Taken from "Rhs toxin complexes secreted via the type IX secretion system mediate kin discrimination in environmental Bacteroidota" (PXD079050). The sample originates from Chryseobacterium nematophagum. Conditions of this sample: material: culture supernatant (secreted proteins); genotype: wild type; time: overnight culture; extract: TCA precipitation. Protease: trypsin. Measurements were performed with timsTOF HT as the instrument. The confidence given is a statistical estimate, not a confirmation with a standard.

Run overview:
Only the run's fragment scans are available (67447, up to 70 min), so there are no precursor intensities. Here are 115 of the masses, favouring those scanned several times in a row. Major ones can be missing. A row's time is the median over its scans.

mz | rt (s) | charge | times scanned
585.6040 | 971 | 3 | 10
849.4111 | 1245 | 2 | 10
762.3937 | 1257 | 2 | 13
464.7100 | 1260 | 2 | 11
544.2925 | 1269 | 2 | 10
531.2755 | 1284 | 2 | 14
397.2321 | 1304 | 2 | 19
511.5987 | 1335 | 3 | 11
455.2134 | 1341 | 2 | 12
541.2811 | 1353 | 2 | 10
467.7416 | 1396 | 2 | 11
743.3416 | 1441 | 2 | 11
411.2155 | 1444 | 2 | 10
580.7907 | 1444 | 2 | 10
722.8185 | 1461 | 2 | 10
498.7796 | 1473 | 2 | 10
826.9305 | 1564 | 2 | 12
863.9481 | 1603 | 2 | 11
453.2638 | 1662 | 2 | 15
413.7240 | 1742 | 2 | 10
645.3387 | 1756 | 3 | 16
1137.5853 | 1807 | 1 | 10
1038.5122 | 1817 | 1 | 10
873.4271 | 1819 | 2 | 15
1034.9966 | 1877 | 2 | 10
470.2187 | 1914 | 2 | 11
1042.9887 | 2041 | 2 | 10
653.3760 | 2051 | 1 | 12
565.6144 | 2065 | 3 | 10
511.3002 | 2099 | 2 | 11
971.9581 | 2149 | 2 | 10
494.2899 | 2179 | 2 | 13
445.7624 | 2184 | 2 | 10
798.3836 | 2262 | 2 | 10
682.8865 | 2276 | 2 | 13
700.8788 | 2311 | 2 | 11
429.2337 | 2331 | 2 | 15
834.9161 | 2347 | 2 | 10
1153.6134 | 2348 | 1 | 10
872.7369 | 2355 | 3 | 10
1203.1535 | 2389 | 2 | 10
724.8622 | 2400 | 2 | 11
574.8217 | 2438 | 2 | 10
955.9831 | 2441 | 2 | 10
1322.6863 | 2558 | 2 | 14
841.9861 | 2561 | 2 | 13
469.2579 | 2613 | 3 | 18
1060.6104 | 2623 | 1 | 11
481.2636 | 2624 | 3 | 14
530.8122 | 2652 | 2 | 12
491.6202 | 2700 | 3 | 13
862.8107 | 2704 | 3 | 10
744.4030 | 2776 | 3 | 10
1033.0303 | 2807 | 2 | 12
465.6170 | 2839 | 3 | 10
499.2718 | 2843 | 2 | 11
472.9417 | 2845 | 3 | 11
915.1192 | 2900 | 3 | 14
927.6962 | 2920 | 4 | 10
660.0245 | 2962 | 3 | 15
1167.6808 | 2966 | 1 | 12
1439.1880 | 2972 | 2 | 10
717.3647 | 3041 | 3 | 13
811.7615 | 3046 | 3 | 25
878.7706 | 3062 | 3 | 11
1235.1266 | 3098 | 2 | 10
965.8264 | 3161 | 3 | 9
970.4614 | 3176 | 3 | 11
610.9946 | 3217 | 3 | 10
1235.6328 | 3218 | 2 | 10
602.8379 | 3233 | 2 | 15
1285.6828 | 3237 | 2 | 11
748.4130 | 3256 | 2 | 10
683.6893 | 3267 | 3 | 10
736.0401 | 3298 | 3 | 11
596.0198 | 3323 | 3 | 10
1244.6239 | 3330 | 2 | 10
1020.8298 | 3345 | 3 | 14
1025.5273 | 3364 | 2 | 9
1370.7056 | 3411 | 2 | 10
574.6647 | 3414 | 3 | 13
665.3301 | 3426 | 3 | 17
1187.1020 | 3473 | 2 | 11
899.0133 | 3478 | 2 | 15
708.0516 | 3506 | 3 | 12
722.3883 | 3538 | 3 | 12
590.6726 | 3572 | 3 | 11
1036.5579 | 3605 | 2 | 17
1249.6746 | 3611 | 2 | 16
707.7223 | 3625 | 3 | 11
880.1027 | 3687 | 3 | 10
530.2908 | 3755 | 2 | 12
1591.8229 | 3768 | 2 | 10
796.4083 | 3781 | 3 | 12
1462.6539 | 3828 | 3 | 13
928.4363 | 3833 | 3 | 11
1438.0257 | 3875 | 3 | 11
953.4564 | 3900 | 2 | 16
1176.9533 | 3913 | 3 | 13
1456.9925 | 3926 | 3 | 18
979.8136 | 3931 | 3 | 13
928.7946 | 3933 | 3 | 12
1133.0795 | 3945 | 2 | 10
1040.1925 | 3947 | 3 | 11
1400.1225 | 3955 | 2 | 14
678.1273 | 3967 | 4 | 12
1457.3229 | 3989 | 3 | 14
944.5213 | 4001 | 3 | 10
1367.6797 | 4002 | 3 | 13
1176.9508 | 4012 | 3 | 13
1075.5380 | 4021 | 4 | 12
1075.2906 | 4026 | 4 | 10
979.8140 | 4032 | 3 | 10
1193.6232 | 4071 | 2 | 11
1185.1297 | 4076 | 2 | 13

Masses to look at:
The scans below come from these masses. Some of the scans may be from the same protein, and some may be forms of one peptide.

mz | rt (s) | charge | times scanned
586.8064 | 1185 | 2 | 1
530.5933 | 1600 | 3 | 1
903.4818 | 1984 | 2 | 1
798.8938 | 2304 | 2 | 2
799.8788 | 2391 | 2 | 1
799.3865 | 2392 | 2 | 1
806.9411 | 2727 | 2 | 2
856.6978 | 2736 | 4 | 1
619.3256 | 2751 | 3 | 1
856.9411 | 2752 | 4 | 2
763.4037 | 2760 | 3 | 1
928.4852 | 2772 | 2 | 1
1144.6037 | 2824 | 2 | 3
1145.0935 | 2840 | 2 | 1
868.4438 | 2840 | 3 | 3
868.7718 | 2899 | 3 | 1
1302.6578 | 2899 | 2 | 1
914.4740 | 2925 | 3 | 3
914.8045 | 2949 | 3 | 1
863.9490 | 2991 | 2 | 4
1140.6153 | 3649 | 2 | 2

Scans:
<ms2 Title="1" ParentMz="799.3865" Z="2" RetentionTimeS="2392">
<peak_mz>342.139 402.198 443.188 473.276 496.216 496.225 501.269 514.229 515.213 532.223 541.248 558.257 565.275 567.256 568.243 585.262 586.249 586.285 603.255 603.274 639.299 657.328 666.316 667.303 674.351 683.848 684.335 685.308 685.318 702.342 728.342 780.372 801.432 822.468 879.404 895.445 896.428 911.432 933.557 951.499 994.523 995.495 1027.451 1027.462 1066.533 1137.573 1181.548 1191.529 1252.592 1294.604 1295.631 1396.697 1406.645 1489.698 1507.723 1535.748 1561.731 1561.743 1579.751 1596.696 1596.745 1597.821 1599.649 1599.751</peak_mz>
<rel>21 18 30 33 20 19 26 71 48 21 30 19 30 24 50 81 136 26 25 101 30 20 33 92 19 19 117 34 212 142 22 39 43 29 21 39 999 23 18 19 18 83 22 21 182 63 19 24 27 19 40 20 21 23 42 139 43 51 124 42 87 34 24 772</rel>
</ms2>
Match: SNTGTAAVPSFQ(+0.98)NFR, moderate, 70%; alternatively SNTGTAAVPSFQN(+0.98)FR, very weak, 30%
Peak assignments, assuming the first:
ion	m/z
y7	896.428
b8-NH3	685.318
y9	1066.533
b8	702.342
b7-NH3	586.249
b8-H2O	684.335
b7	603.274
y8	995.495
b7-H2O	585.262
b6-H2O	514.229
y10	1137.573
b6-NH3	515.213
y12	1295.631
y4	565.275
b5-H2O	443.188
b4-H2O	342.139
y7-NH3	879.404
y13	1396.697
a8	674.351

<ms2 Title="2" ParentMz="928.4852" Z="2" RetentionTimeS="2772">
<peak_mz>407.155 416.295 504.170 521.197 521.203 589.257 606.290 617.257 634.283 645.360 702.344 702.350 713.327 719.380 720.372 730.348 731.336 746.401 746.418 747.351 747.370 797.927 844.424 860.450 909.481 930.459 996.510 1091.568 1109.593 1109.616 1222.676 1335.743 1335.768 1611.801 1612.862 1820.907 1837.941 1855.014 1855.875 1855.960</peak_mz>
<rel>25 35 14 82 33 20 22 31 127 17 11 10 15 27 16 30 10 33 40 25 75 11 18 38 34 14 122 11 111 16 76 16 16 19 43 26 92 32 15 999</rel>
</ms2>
Match: NQ(+0.98)YNILLSYTNDIRK, weak, 45%; alternatively NQ(+0.98)YNLLLSYTNDIRK, weak, 45%; alternatively N(+0.98)QYNILLSYTNDIRK, very weak, 5%
Peak assignments, assuming the first:
ion	m/z
parent	1855.960
b5	634.283
y8	996.510
y9	1109.593
b4	521.197
y10	1222.676
b6	747.370
y13	1612.862
y6	746.418
b7	860.450
y3	416.295
y7	909.481
b5-NH3	617.257
b6-NH3	730.348
b3	407.155
a5	606.290
y5	645.360
y11	1335.768
b8-NH3	930.459
b4-NH3	504.170
y9-H2O	1091.568
y13-H2O²⁺	797.927

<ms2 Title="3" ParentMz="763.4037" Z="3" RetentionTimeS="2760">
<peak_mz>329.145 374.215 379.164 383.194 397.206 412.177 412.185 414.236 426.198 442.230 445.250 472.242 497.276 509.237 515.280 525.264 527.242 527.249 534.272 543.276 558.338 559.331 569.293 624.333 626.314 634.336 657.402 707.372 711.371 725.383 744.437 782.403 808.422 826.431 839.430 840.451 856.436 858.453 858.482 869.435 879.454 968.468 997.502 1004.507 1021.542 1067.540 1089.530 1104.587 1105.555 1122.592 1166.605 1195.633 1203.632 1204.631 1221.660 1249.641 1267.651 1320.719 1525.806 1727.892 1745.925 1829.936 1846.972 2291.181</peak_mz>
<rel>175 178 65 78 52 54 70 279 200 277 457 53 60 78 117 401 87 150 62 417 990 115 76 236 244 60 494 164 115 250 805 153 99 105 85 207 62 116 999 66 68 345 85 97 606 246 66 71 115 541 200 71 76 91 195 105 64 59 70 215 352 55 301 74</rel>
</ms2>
Match: AAEGITPAAGEVVTYNSVLAQAR, very strong, 99%
Peak assignments:
ion	m/z
y8	858.482
y5	558.338
y7	744.437
y9	1021.542
y10	1122.592
y6	657.402
y4	445.250
b6	543.276
b6-H2O	525.264
y17	1745.925
b11	968.468
y18	1846.972
a5	414.236
b5	442.230
y13²⁺	725.383
b12	1067.540
y17-H2O	1727.892
internal PAAGE	426.198
b13	1166.605
y11	1221.660
y3	374.215
b4	329.145
b9	782.403
a6	515.280
y10-NH3	1105.555
b8	711.371
b14-H2O	1249.641
y9-NH3	1004.507
y11-NH3	1204.631
b10	839.430
y11-H2O	1203.632
y10-H2O	1104.587
internal TYN	379.164
b14	1267.651
y12	1320.719
y18-NH3	1829.936

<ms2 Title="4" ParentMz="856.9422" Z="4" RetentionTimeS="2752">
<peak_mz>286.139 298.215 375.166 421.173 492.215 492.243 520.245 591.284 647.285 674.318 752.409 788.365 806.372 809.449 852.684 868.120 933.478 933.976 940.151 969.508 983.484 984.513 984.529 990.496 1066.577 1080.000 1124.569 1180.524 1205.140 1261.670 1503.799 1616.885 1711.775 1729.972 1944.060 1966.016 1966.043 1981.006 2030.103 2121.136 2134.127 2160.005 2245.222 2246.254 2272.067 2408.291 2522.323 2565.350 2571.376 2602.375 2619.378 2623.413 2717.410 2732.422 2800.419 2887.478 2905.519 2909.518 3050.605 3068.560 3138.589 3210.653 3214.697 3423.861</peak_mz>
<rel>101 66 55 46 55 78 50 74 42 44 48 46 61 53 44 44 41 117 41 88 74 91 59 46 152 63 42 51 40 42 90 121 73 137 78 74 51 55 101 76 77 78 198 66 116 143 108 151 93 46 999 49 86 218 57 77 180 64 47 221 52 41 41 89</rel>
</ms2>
Match: VDAAYATNPNYITSDVIIIDKYPGKGNQ(+0.98)NLR, weak, 40%; alternatively VDAAYATNPNYITSDVIIIDKYPGKGN(+0.98)QNLR, very weak, 25%; alternatively VDAAYATNPNYITSDVIIIDKYPGKGNQN(+0.98)LR, very weak, 25%
Peak assignments, assuming the first:
ion	m/z
y23	2619.378
y27	3068.560
y20	2245.222
y26	2905.519
y19²⁺	1066.577
y21	2408.291
y15	1729.972
y14	1616.885
y22	2522.323
b3	286.139
y13	1503.799
y17	1944.060
y26-H2O	2887.478
b6	591.284
b8	806.372
y9	984.529
internal PNY	375.166
b11	1180.524
b5	520.245
y13²⁺	752.409
y27-H2O	3050.605
internal DAAY	421.173
b8-H2O	788.365
y23-NH3	2602.375
parent-NH3⁴⁺	852.684
b7-H2O	674.318
y22²⁺	1261.670
y29	3210.653

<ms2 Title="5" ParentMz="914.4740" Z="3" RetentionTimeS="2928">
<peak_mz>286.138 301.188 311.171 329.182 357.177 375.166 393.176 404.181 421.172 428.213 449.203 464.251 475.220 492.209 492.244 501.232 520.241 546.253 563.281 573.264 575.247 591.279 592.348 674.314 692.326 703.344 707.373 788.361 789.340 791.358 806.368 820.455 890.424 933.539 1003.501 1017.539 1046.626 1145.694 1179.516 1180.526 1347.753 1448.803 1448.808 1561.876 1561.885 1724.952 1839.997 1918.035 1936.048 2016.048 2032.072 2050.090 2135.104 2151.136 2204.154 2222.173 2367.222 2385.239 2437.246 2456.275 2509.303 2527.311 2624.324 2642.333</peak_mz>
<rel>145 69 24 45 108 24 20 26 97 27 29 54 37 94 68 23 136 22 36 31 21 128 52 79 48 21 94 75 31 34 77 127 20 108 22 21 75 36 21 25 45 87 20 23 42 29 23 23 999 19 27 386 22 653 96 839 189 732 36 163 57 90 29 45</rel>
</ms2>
Match: VDAAYATNPNYITSDVIIIDKYPGK, very strong, 99%
Peak assignments:
ion	m/z
y17	1936.048
y20	2222.173
y21	2385.239
y19	2151.136
y18	2050.090
y21-H2O	2367.222
y22	2456.275
b3	286.138
b5	520.241
b6	591.279
y7	820.455
y8	933.539
b4	357.177
internal DAAY	421.172
y20-H2O	2204.154
y6	707.373
y23	2527.311
y13	1448.803
b7-H2O	674.314
b8	806.368
y9	1046.626
b8-H2O	788.361
y3	301.188
a5	492.244
y23-H2O	2509.303
y4	464.251
y5	592.348
b7	692.326
y12	1347.753
a4	329.182
y24	2642.333
y14	1561.885
y10	1145.694
a6	563.281
b6-H2O	573.264
b8-NH3	789.340
y15	1724.952
y24-H2O	2624.324
y18-H2O	2032.072
b11	1180.526
internal PNY	375.166
y17-H2O	1918.035

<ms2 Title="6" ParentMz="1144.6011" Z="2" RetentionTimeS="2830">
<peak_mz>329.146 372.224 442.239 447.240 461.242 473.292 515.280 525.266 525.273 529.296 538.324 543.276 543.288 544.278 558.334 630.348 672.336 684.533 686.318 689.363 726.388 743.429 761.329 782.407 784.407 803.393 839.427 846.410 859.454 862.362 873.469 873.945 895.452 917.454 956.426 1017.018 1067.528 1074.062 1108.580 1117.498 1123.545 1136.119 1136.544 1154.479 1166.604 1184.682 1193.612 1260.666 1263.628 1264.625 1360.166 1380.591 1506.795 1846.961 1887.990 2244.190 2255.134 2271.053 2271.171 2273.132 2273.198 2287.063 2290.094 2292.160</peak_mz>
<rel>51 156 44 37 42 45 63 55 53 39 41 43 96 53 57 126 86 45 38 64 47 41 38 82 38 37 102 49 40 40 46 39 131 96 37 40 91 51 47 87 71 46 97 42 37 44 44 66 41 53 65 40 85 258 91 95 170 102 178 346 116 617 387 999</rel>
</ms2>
Same neutral mass as scan 3, at another charge. Shared peaks include scan 3's b4, b6, b9, b10, b12, b13, y5 and y18.
Match: AAEGITPAAGEVVTYNSVLAQAR, strong, 90%
Peak assignments:
ion	m/z
y18	1846.961
b10	839.427
b12	1067.528
y14	1506.795
b9	782.407
a6	515.280
y5	558.334
b6-H2O	525.266
b4	329.146
y17²⁺	873.469
b6	543.276
b13	1166.604

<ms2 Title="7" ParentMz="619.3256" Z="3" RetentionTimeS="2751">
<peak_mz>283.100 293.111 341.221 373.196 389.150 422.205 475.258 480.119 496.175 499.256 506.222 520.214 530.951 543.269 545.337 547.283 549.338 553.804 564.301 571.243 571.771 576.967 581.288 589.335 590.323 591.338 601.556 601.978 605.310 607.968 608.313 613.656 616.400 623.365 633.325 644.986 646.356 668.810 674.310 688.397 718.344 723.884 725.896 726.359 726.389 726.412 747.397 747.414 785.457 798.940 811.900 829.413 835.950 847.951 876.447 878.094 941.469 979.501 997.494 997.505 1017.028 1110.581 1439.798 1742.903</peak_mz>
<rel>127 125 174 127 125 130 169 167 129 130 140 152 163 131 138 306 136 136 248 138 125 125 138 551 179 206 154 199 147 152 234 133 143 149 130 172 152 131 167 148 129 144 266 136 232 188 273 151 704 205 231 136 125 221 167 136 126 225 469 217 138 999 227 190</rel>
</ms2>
Match: NQYNILLSYTN(+0.98)DIRK, very weak, 35%; alternatively NQYNLLLSYTN(+0.98)DIRK, very weak, 35%
Peak assignments, assuming the first:
ion	m/z
y9	1110.581
y8	997.494
y9-NH3²⁺	547.283
y6	747.397
y12²⁺	725.896
y8-H2O	979.501
internal NIL	341.221
b4	520.214
y5	646.356
parent-NH3³⁺	613.656
y8²⁺	499.256
b3-NH3	389.150

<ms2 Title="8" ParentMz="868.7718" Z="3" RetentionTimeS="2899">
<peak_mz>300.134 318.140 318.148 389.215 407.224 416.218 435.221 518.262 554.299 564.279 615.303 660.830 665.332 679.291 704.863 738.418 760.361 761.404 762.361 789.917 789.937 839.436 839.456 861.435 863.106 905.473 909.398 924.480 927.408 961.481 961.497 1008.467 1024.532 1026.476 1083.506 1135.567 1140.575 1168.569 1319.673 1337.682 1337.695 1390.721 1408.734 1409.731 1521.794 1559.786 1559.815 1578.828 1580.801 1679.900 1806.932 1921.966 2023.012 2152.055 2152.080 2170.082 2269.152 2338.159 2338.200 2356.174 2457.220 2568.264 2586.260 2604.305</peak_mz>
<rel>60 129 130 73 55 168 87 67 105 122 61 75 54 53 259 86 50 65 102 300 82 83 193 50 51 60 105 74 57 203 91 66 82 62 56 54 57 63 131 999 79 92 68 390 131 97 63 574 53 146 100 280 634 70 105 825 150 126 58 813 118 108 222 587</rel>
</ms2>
Match: FTSVFTDEVGIAPTNTGQ(+0.98)DVVLHR, strong, 90%; alternatively FTSVFTDEVGIAPTN(+0.98)TGQDVVLHR, very weak, 5%
Peak assignments, assuming the first:
ion	m/z
y12	1337.682
y20	2170.082
y22	2356.174
y19	2023.012
parent	2604.305
y15	1578.828
y15²⁺	789.917
y18	1921.966
y13²⁺	704.863
y18²⁺	961.481
y16²⁺	839.456
y21	2269.152
y12-H2O	1319.673
y14	1521.794
b3-H2O	318.148
y22-H2O	2338.159
b5-H2O	564.279
y23	2457.220
b8-H2O	909.398
y17	1806.932
y13-H2O	1390.721
b4	435.221
y6	738.418
y12-NH3²⁺	660.830
y8	924.480
y20-H2O	2152.055
y13	1408.734
b9-H2O	1008.467
y14²⁺	761.404
b9	1026.476
b8	927.408
b10	1083.506
b6-H2O	665.332
parent-NH3³⁺	863.106

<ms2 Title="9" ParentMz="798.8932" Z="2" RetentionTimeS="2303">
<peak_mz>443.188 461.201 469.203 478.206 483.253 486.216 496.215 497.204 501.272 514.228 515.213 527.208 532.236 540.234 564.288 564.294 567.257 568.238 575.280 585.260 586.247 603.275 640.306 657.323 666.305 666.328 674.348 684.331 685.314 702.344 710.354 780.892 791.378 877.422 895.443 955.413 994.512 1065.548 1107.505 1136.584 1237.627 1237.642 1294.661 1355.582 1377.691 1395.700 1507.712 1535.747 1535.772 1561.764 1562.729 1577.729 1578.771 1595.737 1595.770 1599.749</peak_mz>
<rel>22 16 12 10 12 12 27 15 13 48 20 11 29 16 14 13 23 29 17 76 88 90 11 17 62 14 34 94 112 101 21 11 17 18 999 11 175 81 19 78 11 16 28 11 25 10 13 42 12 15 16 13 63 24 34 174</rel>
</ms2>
Match: SNTGTAAVPSFQNFR, very strong, 99%
Peak assignments:
ion	m/z
y7	895.443
y8	994.512
b8-NH3	685.314
b8	702.344
b8-H2O	684.331
b7	603.275
b7-NH3	586.247
y9	1065.548
y10	1136.584
b7-H2O	585.260
b6-H2O	514.228
a8	674.348
b6	532.236
y12	1294.661
y13-H2O	1377.691
b5-H2O	443.188
b6-NH3	515.213
a7	575.280
b5	461.201
y4	564.288
y11	1237.627
y13	1395.700

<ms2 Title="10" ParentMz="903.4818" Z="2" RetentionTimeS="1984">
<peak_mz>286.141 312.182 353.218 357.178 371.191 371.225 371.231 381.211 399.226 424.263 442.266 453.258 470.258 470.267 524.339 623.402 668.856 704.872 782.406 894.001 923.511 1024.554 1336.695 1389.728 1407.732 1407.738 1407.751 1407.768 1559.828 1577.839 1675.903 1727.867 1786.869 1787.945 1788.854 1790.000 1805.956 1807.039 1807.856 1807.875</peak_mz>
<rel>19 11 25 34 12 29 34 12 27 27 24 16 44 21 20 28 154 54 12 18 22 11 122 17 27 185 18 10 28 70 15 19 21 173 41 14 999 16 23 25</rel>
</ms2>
Match: EVGIAPTNTGQDVVLHR, very strong, 99%
Peak assignments:
ion	m/z
parent	1805.956
y12²⁺	668.856
y12	1336.695
y15	1577.839
b5	470.258
a4	371.231
y15-H2O	1559.828
y5	623.402
y13	1407.732
b4	399.226
a5	442.266
y8	923.511
y4	524.339
b3	286.141
y13-H2O	1389.728
y8-H2O²⁺	453.258
b8	782.406
b4-H2O	381.211
y2	312.182
y9	1024.554

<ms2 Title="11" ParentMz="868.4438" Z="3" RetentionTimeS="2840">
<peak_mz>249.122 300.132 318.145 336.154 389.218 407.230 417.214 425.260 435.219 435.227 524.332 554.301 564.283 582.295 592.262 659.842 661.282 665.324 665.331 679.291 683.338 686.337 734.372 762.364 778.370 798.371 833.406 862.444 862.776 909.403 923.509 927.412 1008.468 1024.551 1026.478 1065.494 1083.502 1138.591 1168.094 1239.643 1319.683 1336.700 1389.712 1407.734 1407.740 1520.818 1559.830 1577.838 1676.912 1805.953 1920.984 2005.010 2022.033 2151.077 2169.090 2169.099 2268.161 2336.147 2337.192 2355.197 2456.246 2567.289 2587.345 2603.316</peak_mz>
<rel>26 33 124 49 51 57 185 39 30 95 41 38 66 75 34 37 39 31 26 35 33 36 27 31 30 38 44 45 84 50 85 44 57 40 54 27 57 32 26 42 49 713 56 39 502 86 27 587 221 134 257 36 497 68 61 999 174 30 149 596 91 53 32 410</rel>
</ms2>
Against scan 8, this peptide measures about 0.98 Da lighter. Recurring here: that scan's b4, b8, b9 and b10. Moved by the same mass: that scan's y8 to 923.509, y12 to 1336.700, y13 to 1407.734, y14 to 1520.818, y15 to 1577.838.
Match: FTSVFTDEVGIAPTNTGQDVVLHR, very strong, 99%
Peak assignments:
ion	m/z
y12	1336.700
y22	2355.197
y15	1577.838
y19	2022.033
parent	2603.316
y18	1920.984
y16	1676.912
b4-H2O	417.214
y21	2268.161
y22-H2O	2337.192
y17	1805.953
b3-H2O	318.145
b4	435.227
y23	2456.246
y14	1520.818
y8	923.509
parent-NH3³⁺	862.776
b5	582.295
y20-H2O	2151.077
b5-H2O	564.283
y20	2169.090
b9-H2O	1008.468
a4	407.230
b10	1083.502
y13-H2O	1389.712
b9	1026.478
b8-H2O	909.403
b3	336.154
y12-NH3	1319.683
parent-H2O³⁺	862.444
b8	927.412
y11	1239.643
y4	524.332
y9	1024.551
y3	425.260
y13	1407.734
a5	554.301
b7	798.371
y12-H2O²⁺	659.842
y19-NH3	2005.010
b6	683.338
y10	1138.591
b10-H2O	1065.494
y15-H2O	1559.830
b2	249.122
b6-H2O	665.331

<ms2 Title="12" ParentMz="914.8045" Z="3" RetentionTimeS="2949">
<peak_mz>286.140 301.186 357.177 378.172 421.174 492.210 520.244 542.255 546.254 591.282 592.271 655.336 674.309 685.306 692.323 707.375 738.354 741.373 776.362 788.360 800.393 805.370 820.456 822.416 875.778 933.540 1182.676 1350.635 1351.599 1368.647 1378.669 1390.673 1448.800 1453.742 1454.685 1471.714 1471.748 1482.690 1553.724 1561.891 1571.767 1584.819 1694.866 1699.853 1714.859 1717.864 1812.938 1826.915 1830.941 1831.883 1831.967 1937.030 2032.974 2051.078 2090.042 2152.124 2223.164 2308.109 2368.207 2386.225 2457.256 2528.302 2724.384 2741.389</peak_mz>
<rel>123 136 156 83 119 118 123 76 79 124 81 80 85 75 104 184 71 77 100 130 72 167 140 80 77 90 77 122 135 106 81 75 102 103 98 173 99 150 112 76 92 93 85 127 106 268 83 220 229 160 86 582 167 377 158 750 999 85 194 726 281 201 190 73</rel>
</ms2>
Against scan 5, the neutral mass is about 0.99 Da heavier. Recurring here: that scan's b6, b7, y3, y6, y7, y8, y13 and y14. Moved by the same mass: that scan's y17 to 1937.030, y18 to 2051.078, y19 to 2152.124, y20 to 2223.164, y21 to 2386.225.
Match: VDAAYATNPN(+0.98)YITSDVIIIDKYPGK, strong, 95%
Peak assignments:
ion	m/z
y20	2223.164
y19	2152.124
y21	2386.225
y17	1937.030
y18	2051.078
y22	2457.256
y23	2528.302
y21-H2O	2368.207
y6	707.375
b4	357.177
b14	1482.690
y7	820.456
y3	301.186
b8-H2O	788.360
b6	591.282
b3	286.140
b5	520.244
internal DAAY	421.174
b7	692.323
y13	1448.800
a14	1454.685
y8	933.540
b7-H2O	674.309
y14	1561.891

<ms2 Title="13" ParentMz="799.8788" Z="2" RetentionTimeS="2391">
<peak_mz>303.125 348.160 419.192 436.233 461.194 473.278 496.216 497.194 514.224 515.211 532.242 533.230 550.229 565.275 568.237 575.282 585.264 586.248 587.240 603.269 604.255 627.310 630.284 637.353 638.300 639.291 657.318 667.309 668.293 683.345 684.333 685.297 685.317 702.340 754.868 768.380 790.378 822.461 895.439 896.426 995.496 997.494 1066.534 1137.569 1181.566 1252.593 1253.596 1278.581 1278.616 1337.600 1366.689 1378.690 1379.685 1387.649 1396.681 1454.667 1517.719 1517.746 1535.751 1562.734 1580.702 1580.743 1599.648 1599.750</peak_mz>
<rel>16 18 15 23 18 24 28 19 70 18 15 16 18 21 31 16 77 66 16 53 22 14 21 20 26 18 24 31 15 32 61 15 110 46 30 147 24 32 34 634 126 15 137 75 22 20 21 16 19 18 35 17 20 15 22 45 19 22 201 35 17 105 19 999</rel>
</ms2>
Match: SNTGTAAVPSFQ(+0.98)NFR selected as M+1, strong, 90%
Peak assignments:
ion	m/z
y7	896.426
y9	1066.534
y8	995.496
b8-NH3	685.317
b7-H2O	585.264
y10	1137.569
b6-H2O	514.224
b7-NH3	586.248
b8-H2O	684.333
b7	603.269
b8	702.340
parent-H2O²⁺	790.378
y3	436.233
y13	1396.681
y4	565.275
y13-NH3	1379.685
y12-NH3	1278.616
b5	461.194
b6-NH3	515.211
y13-H2O	1378.690
a7	575.282
b3	303.125
b6	532.242

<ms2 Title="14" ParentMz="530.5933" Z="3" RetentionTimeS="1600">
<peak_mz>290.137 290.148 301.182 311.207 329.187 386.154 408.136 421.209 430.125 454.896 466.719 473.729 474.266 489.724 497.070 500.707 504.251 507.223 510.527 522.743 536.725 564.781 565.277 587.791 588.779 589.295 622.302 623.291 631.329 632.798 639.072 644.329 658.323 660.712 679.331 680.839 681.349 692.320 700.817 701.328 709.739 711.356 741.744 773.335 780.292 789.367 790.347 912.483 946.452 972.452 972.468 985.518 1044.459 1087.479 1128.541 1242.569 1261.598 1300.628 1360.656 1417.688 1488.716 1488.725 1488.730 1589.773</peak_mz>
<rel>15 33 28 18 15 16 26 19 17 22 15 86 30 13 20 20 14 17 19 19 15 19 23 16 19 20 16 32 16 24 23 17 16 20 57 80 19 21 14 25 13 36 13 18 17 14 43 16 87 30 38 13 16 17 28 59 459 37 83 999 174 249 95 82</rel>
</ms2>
Match: TAGVSIDRHFTDDR, very strong, 99%
Peak assignments:
ion	m/z
y12	1417.688
y10	1261.598
y13	1488.716
y7	946.452
y7²⁺	473.729
y11	1360.656
parent	1589.773
y11²⁺	680.839
y6	790.347
b12	1300.628
y2	290.148
y6-NH3	773.335
b7	644.329
y10-H2O²⁺	622.302
y9²⁺	587.791
y8-NH3	1044.459
b4	329.187

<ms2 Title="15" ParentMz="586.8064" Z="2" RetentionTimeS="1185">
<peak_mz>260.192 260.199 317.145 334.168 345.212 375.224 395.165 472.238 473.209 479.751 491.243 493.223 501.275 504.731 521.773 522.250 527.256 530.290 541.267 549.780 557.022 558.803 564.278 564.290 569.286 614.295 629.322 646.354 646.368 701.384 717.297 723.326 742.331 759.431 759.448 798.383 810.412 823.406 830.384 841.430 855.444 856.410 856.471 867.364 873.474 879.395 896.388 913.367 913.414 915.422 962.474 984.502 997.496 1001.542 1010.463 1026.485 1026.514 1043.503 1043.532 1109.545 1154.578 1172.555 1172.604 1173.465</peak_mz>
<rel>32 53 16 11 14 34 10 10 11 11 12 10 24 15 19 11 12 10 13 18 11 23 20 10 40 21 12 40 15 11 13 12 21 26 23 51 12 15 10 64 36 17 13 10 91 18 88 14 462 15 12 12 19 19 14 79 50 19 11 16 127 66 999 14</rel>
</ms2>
Match: GNQNLRN(+0.98)DIK, strong, 90%
Peak assignments:
ion	m/z
parent	1172.604
b8	913.414
y7	873.474
b8-NH3	896.388
b9	1026.485
y2	260.199
b7	798.383
y5	646.354
y3	375.224
y6	759.431
y8²⁺	501.275
y8	1001.542
y9-NH3²⁺	549.780
b5	527.256
y8-NH3	984.502
y5-NH3	629.322
y4-H2O	472.238

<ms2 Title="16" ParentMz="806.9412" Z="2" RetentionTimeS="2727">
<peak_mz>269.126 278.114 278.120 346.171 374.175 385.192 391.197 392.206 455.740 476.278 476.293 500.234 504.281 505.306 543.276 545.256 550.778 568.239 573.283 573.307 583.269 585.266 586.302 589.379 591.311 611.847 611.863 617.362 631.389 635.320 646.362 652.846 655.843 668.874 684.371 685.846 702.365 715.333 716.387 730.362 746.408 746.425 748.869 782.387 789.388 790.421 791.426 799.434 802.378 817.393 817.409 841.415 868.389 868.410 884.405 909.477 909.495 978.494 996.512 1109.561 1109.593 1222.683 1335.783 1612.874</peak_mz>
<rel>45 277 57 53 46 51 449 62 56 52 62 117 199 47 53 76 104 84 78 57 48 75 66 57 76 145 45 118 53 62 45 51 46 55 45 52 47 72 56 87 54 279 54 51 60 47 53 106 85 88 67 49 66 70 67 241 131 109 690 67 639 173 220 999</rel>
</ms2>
Match: YNILLSYTNDIRK, weak, 50%; alternatively YNLLLSYTNDIRK, weak, 50%
Peak assignments, assuming the first:
ion	m/z
parent	1612.874
y8	996.512
y9	1109.593
b3	391.197
b2	278.114
y7	909.477
b4	504.281
y10	1222.683
y10²⁺	611.847
b5	617.362
y8-H2O	978.494
y6	746.408
b3-NH3	374.175

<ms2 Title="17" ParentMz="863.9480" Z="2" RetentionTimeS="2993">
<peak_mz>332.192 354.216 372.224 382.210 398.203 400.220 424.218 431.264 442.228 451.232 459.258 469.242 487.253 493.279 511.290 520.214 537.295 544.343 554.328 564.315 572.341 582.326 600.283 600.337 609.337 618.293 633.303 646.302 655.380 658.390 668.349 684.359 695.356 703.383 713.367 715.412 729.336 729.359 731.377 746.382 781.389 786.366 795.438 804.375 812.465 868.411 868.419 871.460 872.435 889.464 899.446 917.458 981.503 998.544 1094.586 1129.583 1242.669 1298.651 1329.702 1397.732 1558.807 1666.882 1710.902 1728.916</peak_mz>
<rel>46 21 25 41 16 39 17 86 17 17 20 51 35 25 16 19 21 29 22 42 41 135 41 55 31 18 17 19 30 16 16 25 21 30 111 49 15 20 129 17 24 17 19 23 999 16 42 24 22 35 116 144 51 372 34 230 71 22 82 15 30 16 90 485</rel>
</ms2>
Match: NQYNILLSYTNDIR, weak, 45%; alternatively NQYNLLLSYTNDIR, weak, 45%
Peak assignments, assuming the first:
ion	m/z
y8	981.503
y7	868.419
y9	1094.586
y6	781.389
b6-NH3	729.359
b4	520.214
b6	746.382
b5	633.303

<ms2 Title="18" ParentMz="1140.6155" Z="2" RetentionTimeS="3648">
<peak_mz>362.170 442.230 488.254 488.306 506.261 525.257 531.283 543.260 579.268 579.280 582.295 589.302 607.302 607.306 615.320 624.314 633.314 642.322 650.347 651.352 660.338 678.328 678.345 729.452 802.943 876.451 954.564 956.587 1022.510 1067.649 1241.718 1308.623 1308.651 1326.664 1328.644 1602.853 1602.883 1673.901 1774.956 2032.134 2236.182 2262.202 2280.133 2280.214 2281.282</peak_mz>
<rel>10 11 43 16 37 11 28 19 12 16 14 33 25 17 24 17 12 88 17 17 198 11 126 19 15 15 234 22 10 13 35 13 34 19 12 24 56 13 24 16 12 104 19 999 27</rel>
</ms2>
Match: FTGTVTAPTYSSIPGALQDILK, strong, 90%
Peak assignments:
ion	m/z
parent	2280.214
y9	954.564
b7-H2O	660.338
b7	678.345
y15	1602.883
b5-H2O	488.254
b5	506.261
y12	1241.718
b13-H2O	1308.651
b6-H2O	589.302
y17	1774.956
y6	729.452
b13	1326.664
a7	650.347
b6	607.306
y20	2032.134
y4	488.306
b9	876.451
y16	1673.901
y10	1067.649
internal PTY	362.170

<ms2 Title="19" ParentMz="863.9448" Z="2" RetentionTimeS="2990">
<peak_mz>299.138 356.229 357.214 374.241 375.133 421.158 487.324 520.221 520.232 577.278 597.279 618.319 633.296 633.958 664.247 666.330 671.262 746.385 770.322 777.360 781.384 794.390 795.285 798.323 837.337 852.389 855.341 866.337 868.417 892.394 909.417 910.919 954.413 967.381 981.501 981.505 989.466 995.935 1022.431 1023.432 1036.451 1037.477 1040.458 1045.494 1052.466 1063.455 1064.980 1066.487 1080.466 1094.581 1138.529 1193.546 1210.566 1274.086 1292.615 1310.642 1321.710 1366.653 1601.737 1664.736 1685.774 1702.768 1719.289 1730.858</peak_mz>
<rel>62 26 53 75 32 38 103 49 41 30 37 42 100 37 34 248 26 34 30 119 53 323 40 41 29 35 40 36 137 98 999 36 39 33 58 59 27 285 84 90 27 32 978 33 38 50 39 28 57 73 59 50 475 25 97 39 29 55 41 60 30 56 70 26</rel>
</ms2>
Match: NQYNILLSYTNDIR, weak, 45%; alternatively NQYNLLLSYTNDIR, weak, 45%
Peak assignments, assuming the first:
ion	m/z
y7	868.417
b5	633.296
y9	1094.581
y8	981.501
y6	781.384
b4	520.221
y5	618.319
b6	746.385
y11	1321.710

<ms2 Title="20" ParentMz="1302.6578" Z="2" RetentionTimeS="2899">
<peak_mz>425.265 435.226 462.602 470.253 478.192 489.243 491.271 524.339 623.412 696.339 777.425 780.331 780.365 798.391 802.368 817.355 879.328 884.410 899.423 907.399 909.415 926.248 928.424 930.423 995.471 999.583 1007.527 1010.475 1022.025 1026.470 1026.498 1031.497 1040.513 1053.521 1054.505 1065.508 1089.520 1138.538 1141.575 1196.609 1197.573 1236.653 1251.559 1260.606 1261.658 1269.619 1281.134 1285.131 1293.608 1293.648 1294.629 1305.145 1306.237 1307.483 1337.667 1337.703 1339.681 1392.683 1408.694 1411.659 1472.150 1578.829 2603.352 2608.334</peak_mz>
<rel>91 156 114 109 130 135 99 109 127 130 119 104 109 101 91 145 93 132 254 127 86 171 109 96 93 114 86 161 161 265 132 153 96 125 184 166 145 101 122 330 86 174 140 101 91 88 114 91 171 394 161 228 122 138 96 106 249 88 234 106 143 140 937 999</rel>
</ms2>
Match: FTSVFTDEVGIAPTNTGQ(+0.98)DVVLHR, weak, 45%; alternatively FTSVFTDEVGIAPTN(+0.98)TGQDVVLHR, very weak, 30%
Peak assignments, assuming the first:
ion	m/z
parent-H2O²⁺	1293.648
b9	1026.470
y13	1408.694
b10-H2O	1065.508
b4	435.226
y15	1578.829
y13-NH3²⁺	696.339
y4	524.339
b7-H2O	780.365
y12	1337.667
y3	425.265
b8-H2O	909.415
y9-H2O	1007.527

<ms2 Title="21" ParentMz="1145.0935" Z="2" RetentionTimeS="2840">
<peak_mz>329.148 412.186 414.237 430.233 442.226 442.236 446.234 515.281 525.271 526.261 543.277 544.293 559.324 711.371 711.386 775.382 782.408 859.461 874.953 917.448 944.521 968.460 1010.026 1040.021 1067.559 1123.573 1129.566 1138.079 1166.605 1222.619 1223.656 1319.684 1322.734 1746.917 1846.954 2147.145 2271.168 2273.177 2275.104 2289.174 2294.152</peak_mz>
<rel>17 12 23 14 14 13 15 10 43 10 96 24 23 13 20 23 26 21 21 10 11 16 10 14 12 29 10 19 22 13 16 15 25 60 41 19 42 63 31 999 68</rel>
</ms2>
Against scan 3, this peptide measures about 0.98 Da heavier. The peaks in common include that scan's b4, b5, b6, b8, b9, b11 and b13. Moved by the same mass: that scan's y4 to 446.234, y5 to 559.324, y8 to 859.461, y10 to 1123.573, y11 to 1222.619.
Match: AAEGITPAAGEVVTYNSVLAQ(+0.98)AR, strong, 95%
Peak assignments:
ion	m/z
parent	2289.174
b6	543.277
y17	1746.917
b6-H2O	525.271
y10	1123.573
b9	782.408
y5	559.324
a5	414.237
b13	1166.605
y8	859.461
b4	329.148
b11	968.460
y4	446.234
b5	442.226
y11	1222.619
b8	711.371
a6	515.281

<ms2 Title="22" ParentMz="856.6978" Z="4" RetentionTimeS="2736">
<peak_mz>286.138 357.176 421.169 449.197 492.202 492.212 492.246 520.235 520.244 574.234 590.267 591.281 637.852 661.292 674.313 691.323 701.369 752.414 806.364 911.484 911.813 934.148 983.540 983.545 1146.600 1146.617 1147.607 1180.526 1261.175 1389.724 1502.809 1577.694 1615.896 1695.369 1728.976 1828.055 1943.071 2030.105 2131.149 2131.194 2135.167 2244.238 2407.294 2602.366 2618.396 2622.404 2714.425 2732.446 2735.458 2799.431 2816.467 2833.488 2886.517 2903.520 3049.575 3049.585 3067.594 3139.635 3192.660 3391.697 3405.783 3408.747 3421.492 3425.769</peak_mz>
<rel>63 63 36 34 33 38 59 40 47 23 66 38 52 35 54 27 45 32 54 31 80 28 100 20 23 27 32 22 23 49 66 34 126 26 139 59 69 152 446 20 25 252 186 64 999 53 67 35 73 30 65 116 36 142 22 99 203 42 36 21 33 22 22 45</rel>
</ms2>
Against scan 5, the neutral mass is about 682.36 Da heavier. Shared peaks include scan 5's b3, b4, b5, b6, b8 and b11. Shifted by that mass: that scan's y3 to 983.540 (y9 here), y4 to 1146.600 (y10 here), y6 to 1389.724 (y12 here), y7 to 1502.809 (y13 here), y8 to 1615.896 (y14 here).
Match: VDAAYATNPNYITSDVIIIDKYPGKGNQNLR, very strong, 99%
Peak assignments:
ion	m/z
y23	2618.396
y19	2131.149
y20	2244.238
y27	3067.594
y21	2407.294
y18	2030.105
y15	1728.976
y14	1615.896
y25	2833.488
y9	983.540
y24³⁺+i	911.813
y17	1943.071
y24-H2O	2714.425
y13	1502.809
y25-NH3	2816.467
b3	286.138
b4	357.176
a5	492.246
y16	1828.055
b7-H2O	674.313
b8	806.364
y11²⁺	637.852
y12	1389.724
b5	520.244
y6	701.369
b6	591.281
internal DAAY	421.169
y29-NH3	3192.660
y26-H2O	2886.517
y24	2732.446
y10+i	1147.607
y24³⁺	911.484
y22²⁺	1261.175
y10	1146.600
y27-H2O	3049.575
b11	1180.526

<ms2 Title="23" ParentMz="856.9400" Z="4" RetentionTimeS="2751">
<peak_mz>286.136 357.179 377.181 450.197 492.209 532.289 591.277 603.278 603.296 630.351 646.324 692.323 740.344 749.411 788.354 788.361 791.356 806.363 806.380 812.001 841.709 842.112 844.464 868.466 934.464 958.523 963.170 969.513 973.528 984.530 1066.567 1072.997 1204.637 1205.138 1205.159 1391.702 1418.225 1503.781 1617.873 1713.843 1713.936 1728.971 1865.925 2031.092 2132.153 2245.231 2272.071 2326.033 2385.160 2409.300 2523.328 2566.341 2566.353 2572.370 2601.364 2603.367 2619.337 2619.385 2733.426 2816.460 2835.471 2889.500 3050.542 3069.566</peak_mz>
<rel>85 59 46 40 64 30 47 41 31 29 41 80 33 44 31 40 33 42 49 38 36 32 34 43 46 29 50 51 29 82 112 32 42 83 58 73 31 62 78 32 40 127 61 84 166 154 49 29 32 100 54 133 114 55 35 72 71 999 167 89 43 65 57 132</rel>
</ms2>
Match: VDAAYATNPNYITSDVIIIDKYPGKGNQ(+0.98)NLR, very weak, 35%; alternatively VDAAYATNPNYITSDVIIIDKYPGKGNQN(+0.98)LR, very weak, 25%; alternatively VDAAYATNPNYITSDVIIIDKYPGKGN(+0.98)QNLR, very weak, 25%
Peak assignments, assuming the first:
ion	m/z
y23	2619.385
y24	2733.426
y19	2132.153
y20	2245.231
y19²⁺	1066.567
y25-H2O	2816.460
b3	286.136
y18	2031.092
y21²⁺+i	1205.138
y9	984.530
b7	692.323
y13	1503.781
b4	357.179
y27-H2O	3050.542
b6	591.277
internal AAYA	377.181
b8	806.363
y21²⁺	1204.637
internal YATN	450.197
y23-H2O	2601.364
b8-H2O	788.354

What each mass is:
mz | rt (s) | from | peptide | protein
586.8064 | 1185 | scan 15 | GNQNLRN(+0.98)DIK | RagB/SusD family nutrient uptake outer membrane protein (A0A3M7LG37)
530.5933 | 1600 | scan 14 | TAGVSIDRHFTDDR | RagB/SusD family nutrient uptake outer membrane protein (A0A3M7LG37)
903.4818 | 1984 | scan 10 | EVGIAPTNTGQDVVLHR | RagB/SusD family nutrient uptake outer membrane protein (A0A3M7LG37)
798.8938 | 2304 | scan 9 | SNTGTAAVPSFQNFR | RagB/SusD family nutrient uptake outer membrane protein (A0A3M7LG37)
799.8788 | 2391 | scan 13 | SNTGTAAVPSFQ(+0.98)NFR selected as M+1 | RagB/SusD family nutrient uptake outer membrane protein (A0A3M7LG37)
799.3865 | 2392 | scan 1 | SNTGTAAVPSFQ(+0.98)NFR (site uncertain) | RagB/SusD family nutrient uptake outer membrane protein (A0A3M7LG37)
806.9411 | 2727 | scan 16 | YNILLSYTNDIRK (I or L uncertain) | RagB/SusD family nutrient uptake outer membrane protein (A0A3M7LG37)
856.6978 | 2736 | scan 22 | VDAAYATNPNYITSDVIIIDKYPGKGNQNLR | RagB/SusD family nutrient uptake outer membrane protein (A0A3M7LG37)
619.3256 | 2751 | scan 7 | NQYNILLSYTN(+0.98)DIRK (only a guess) | RagB/SusD family nutrient uptake outer membrane protein (A0A3M7LG37), if the peptide is right
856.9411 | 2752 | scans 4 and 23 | VDAAYATNPNYITSDVIIIDKYPGKGNQ(+0.98)NLR (site uncertain) | RagB/SusD family nutrient uptake outer membrane protein (A0A3M7LG37)
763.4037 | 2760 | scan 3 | AAEGITPAAGEVVTYNSVLAQAR | RagB/SusD family nutrient uptake outer membrane protein (A0A3M7LG37)
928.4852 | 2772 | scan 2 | NQ(+0.98)YNILLSYTNDIRK (site uncertain) | RagB/SusD family nutrient uptake outer membrane protein (A0A3M7LG37)
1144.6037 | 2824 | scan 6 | AAEGITPAAGEVVTYNSVLAQAR | RagB/SusD family nutrient uptake outer membrane protein (A0A3M7LG37)
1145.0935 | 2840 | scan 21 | AAEGITPAAGEVVTYNSVLAQ(+0.98)AR | RagB/SusD family nutrient uptake outer membrane protein (A0A3M7LG37)
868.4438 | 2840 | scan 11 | FTSVFTDEVGIAPTNTGQDVVLHR | RagB/SusD family nutrient uptake outer membrane protein (A0A3M7LG37)
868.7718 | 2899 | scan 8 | FTSVFTDEVGIAPTNTGQ(+0.98)DVVLHR (site uncertain) | RagB/SusD family nutrient uptake outer membrane protein (A0A3M7LG37)
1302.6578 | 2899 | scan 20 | FTSVFTDEVGIAPTNTGQ(+0.98)DVVLHR (only a guess) | RagB/SusD family nutrient uptake outer membrane protein (A0A3M7LG37), if the peptide is right
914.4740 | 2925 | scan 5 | VDAAYATNPNYITSDVIIIDKYPGK | RagB/SusD family nutrient uptake outer membrane protein (A0A3M7LG37)
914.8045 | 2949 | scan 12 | VDAAYATNPN(+0.98)YITSDVIIIDKYPGK | RagB/SusD family nutrient uptake outer membrane protein (A0A3M7LG37)
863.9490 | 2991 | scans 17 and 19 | NQYNILLSYTNDIR (I or L uncertain) | RagB/SusD family nutrient uptake outer membrane protein (A0A3M7LG37)
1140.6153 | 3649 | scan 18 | FTGTVTAPTYSSIPGALQDILK | RagB/SusD family nutrient uptake outer membrane protein (A0A3M7LG37)

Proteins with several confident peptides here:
- Scans 1, 2, 3, 4, 5, 6, 8, 9, 10, 11, 12, 13, 14, 15, 16, 17, 18, 19, 21, 22 and 23: 12 peptides of RagB/SusD family nutrient uptake outer membrane protein (D1632_03600, A0A3M7LG37). These scans cover residues 68-91, 121-143, 295-309, 349-363, 373-407, 444-465 and 487-500 of its 536 residues. Scans 7 and 20 may belong here too.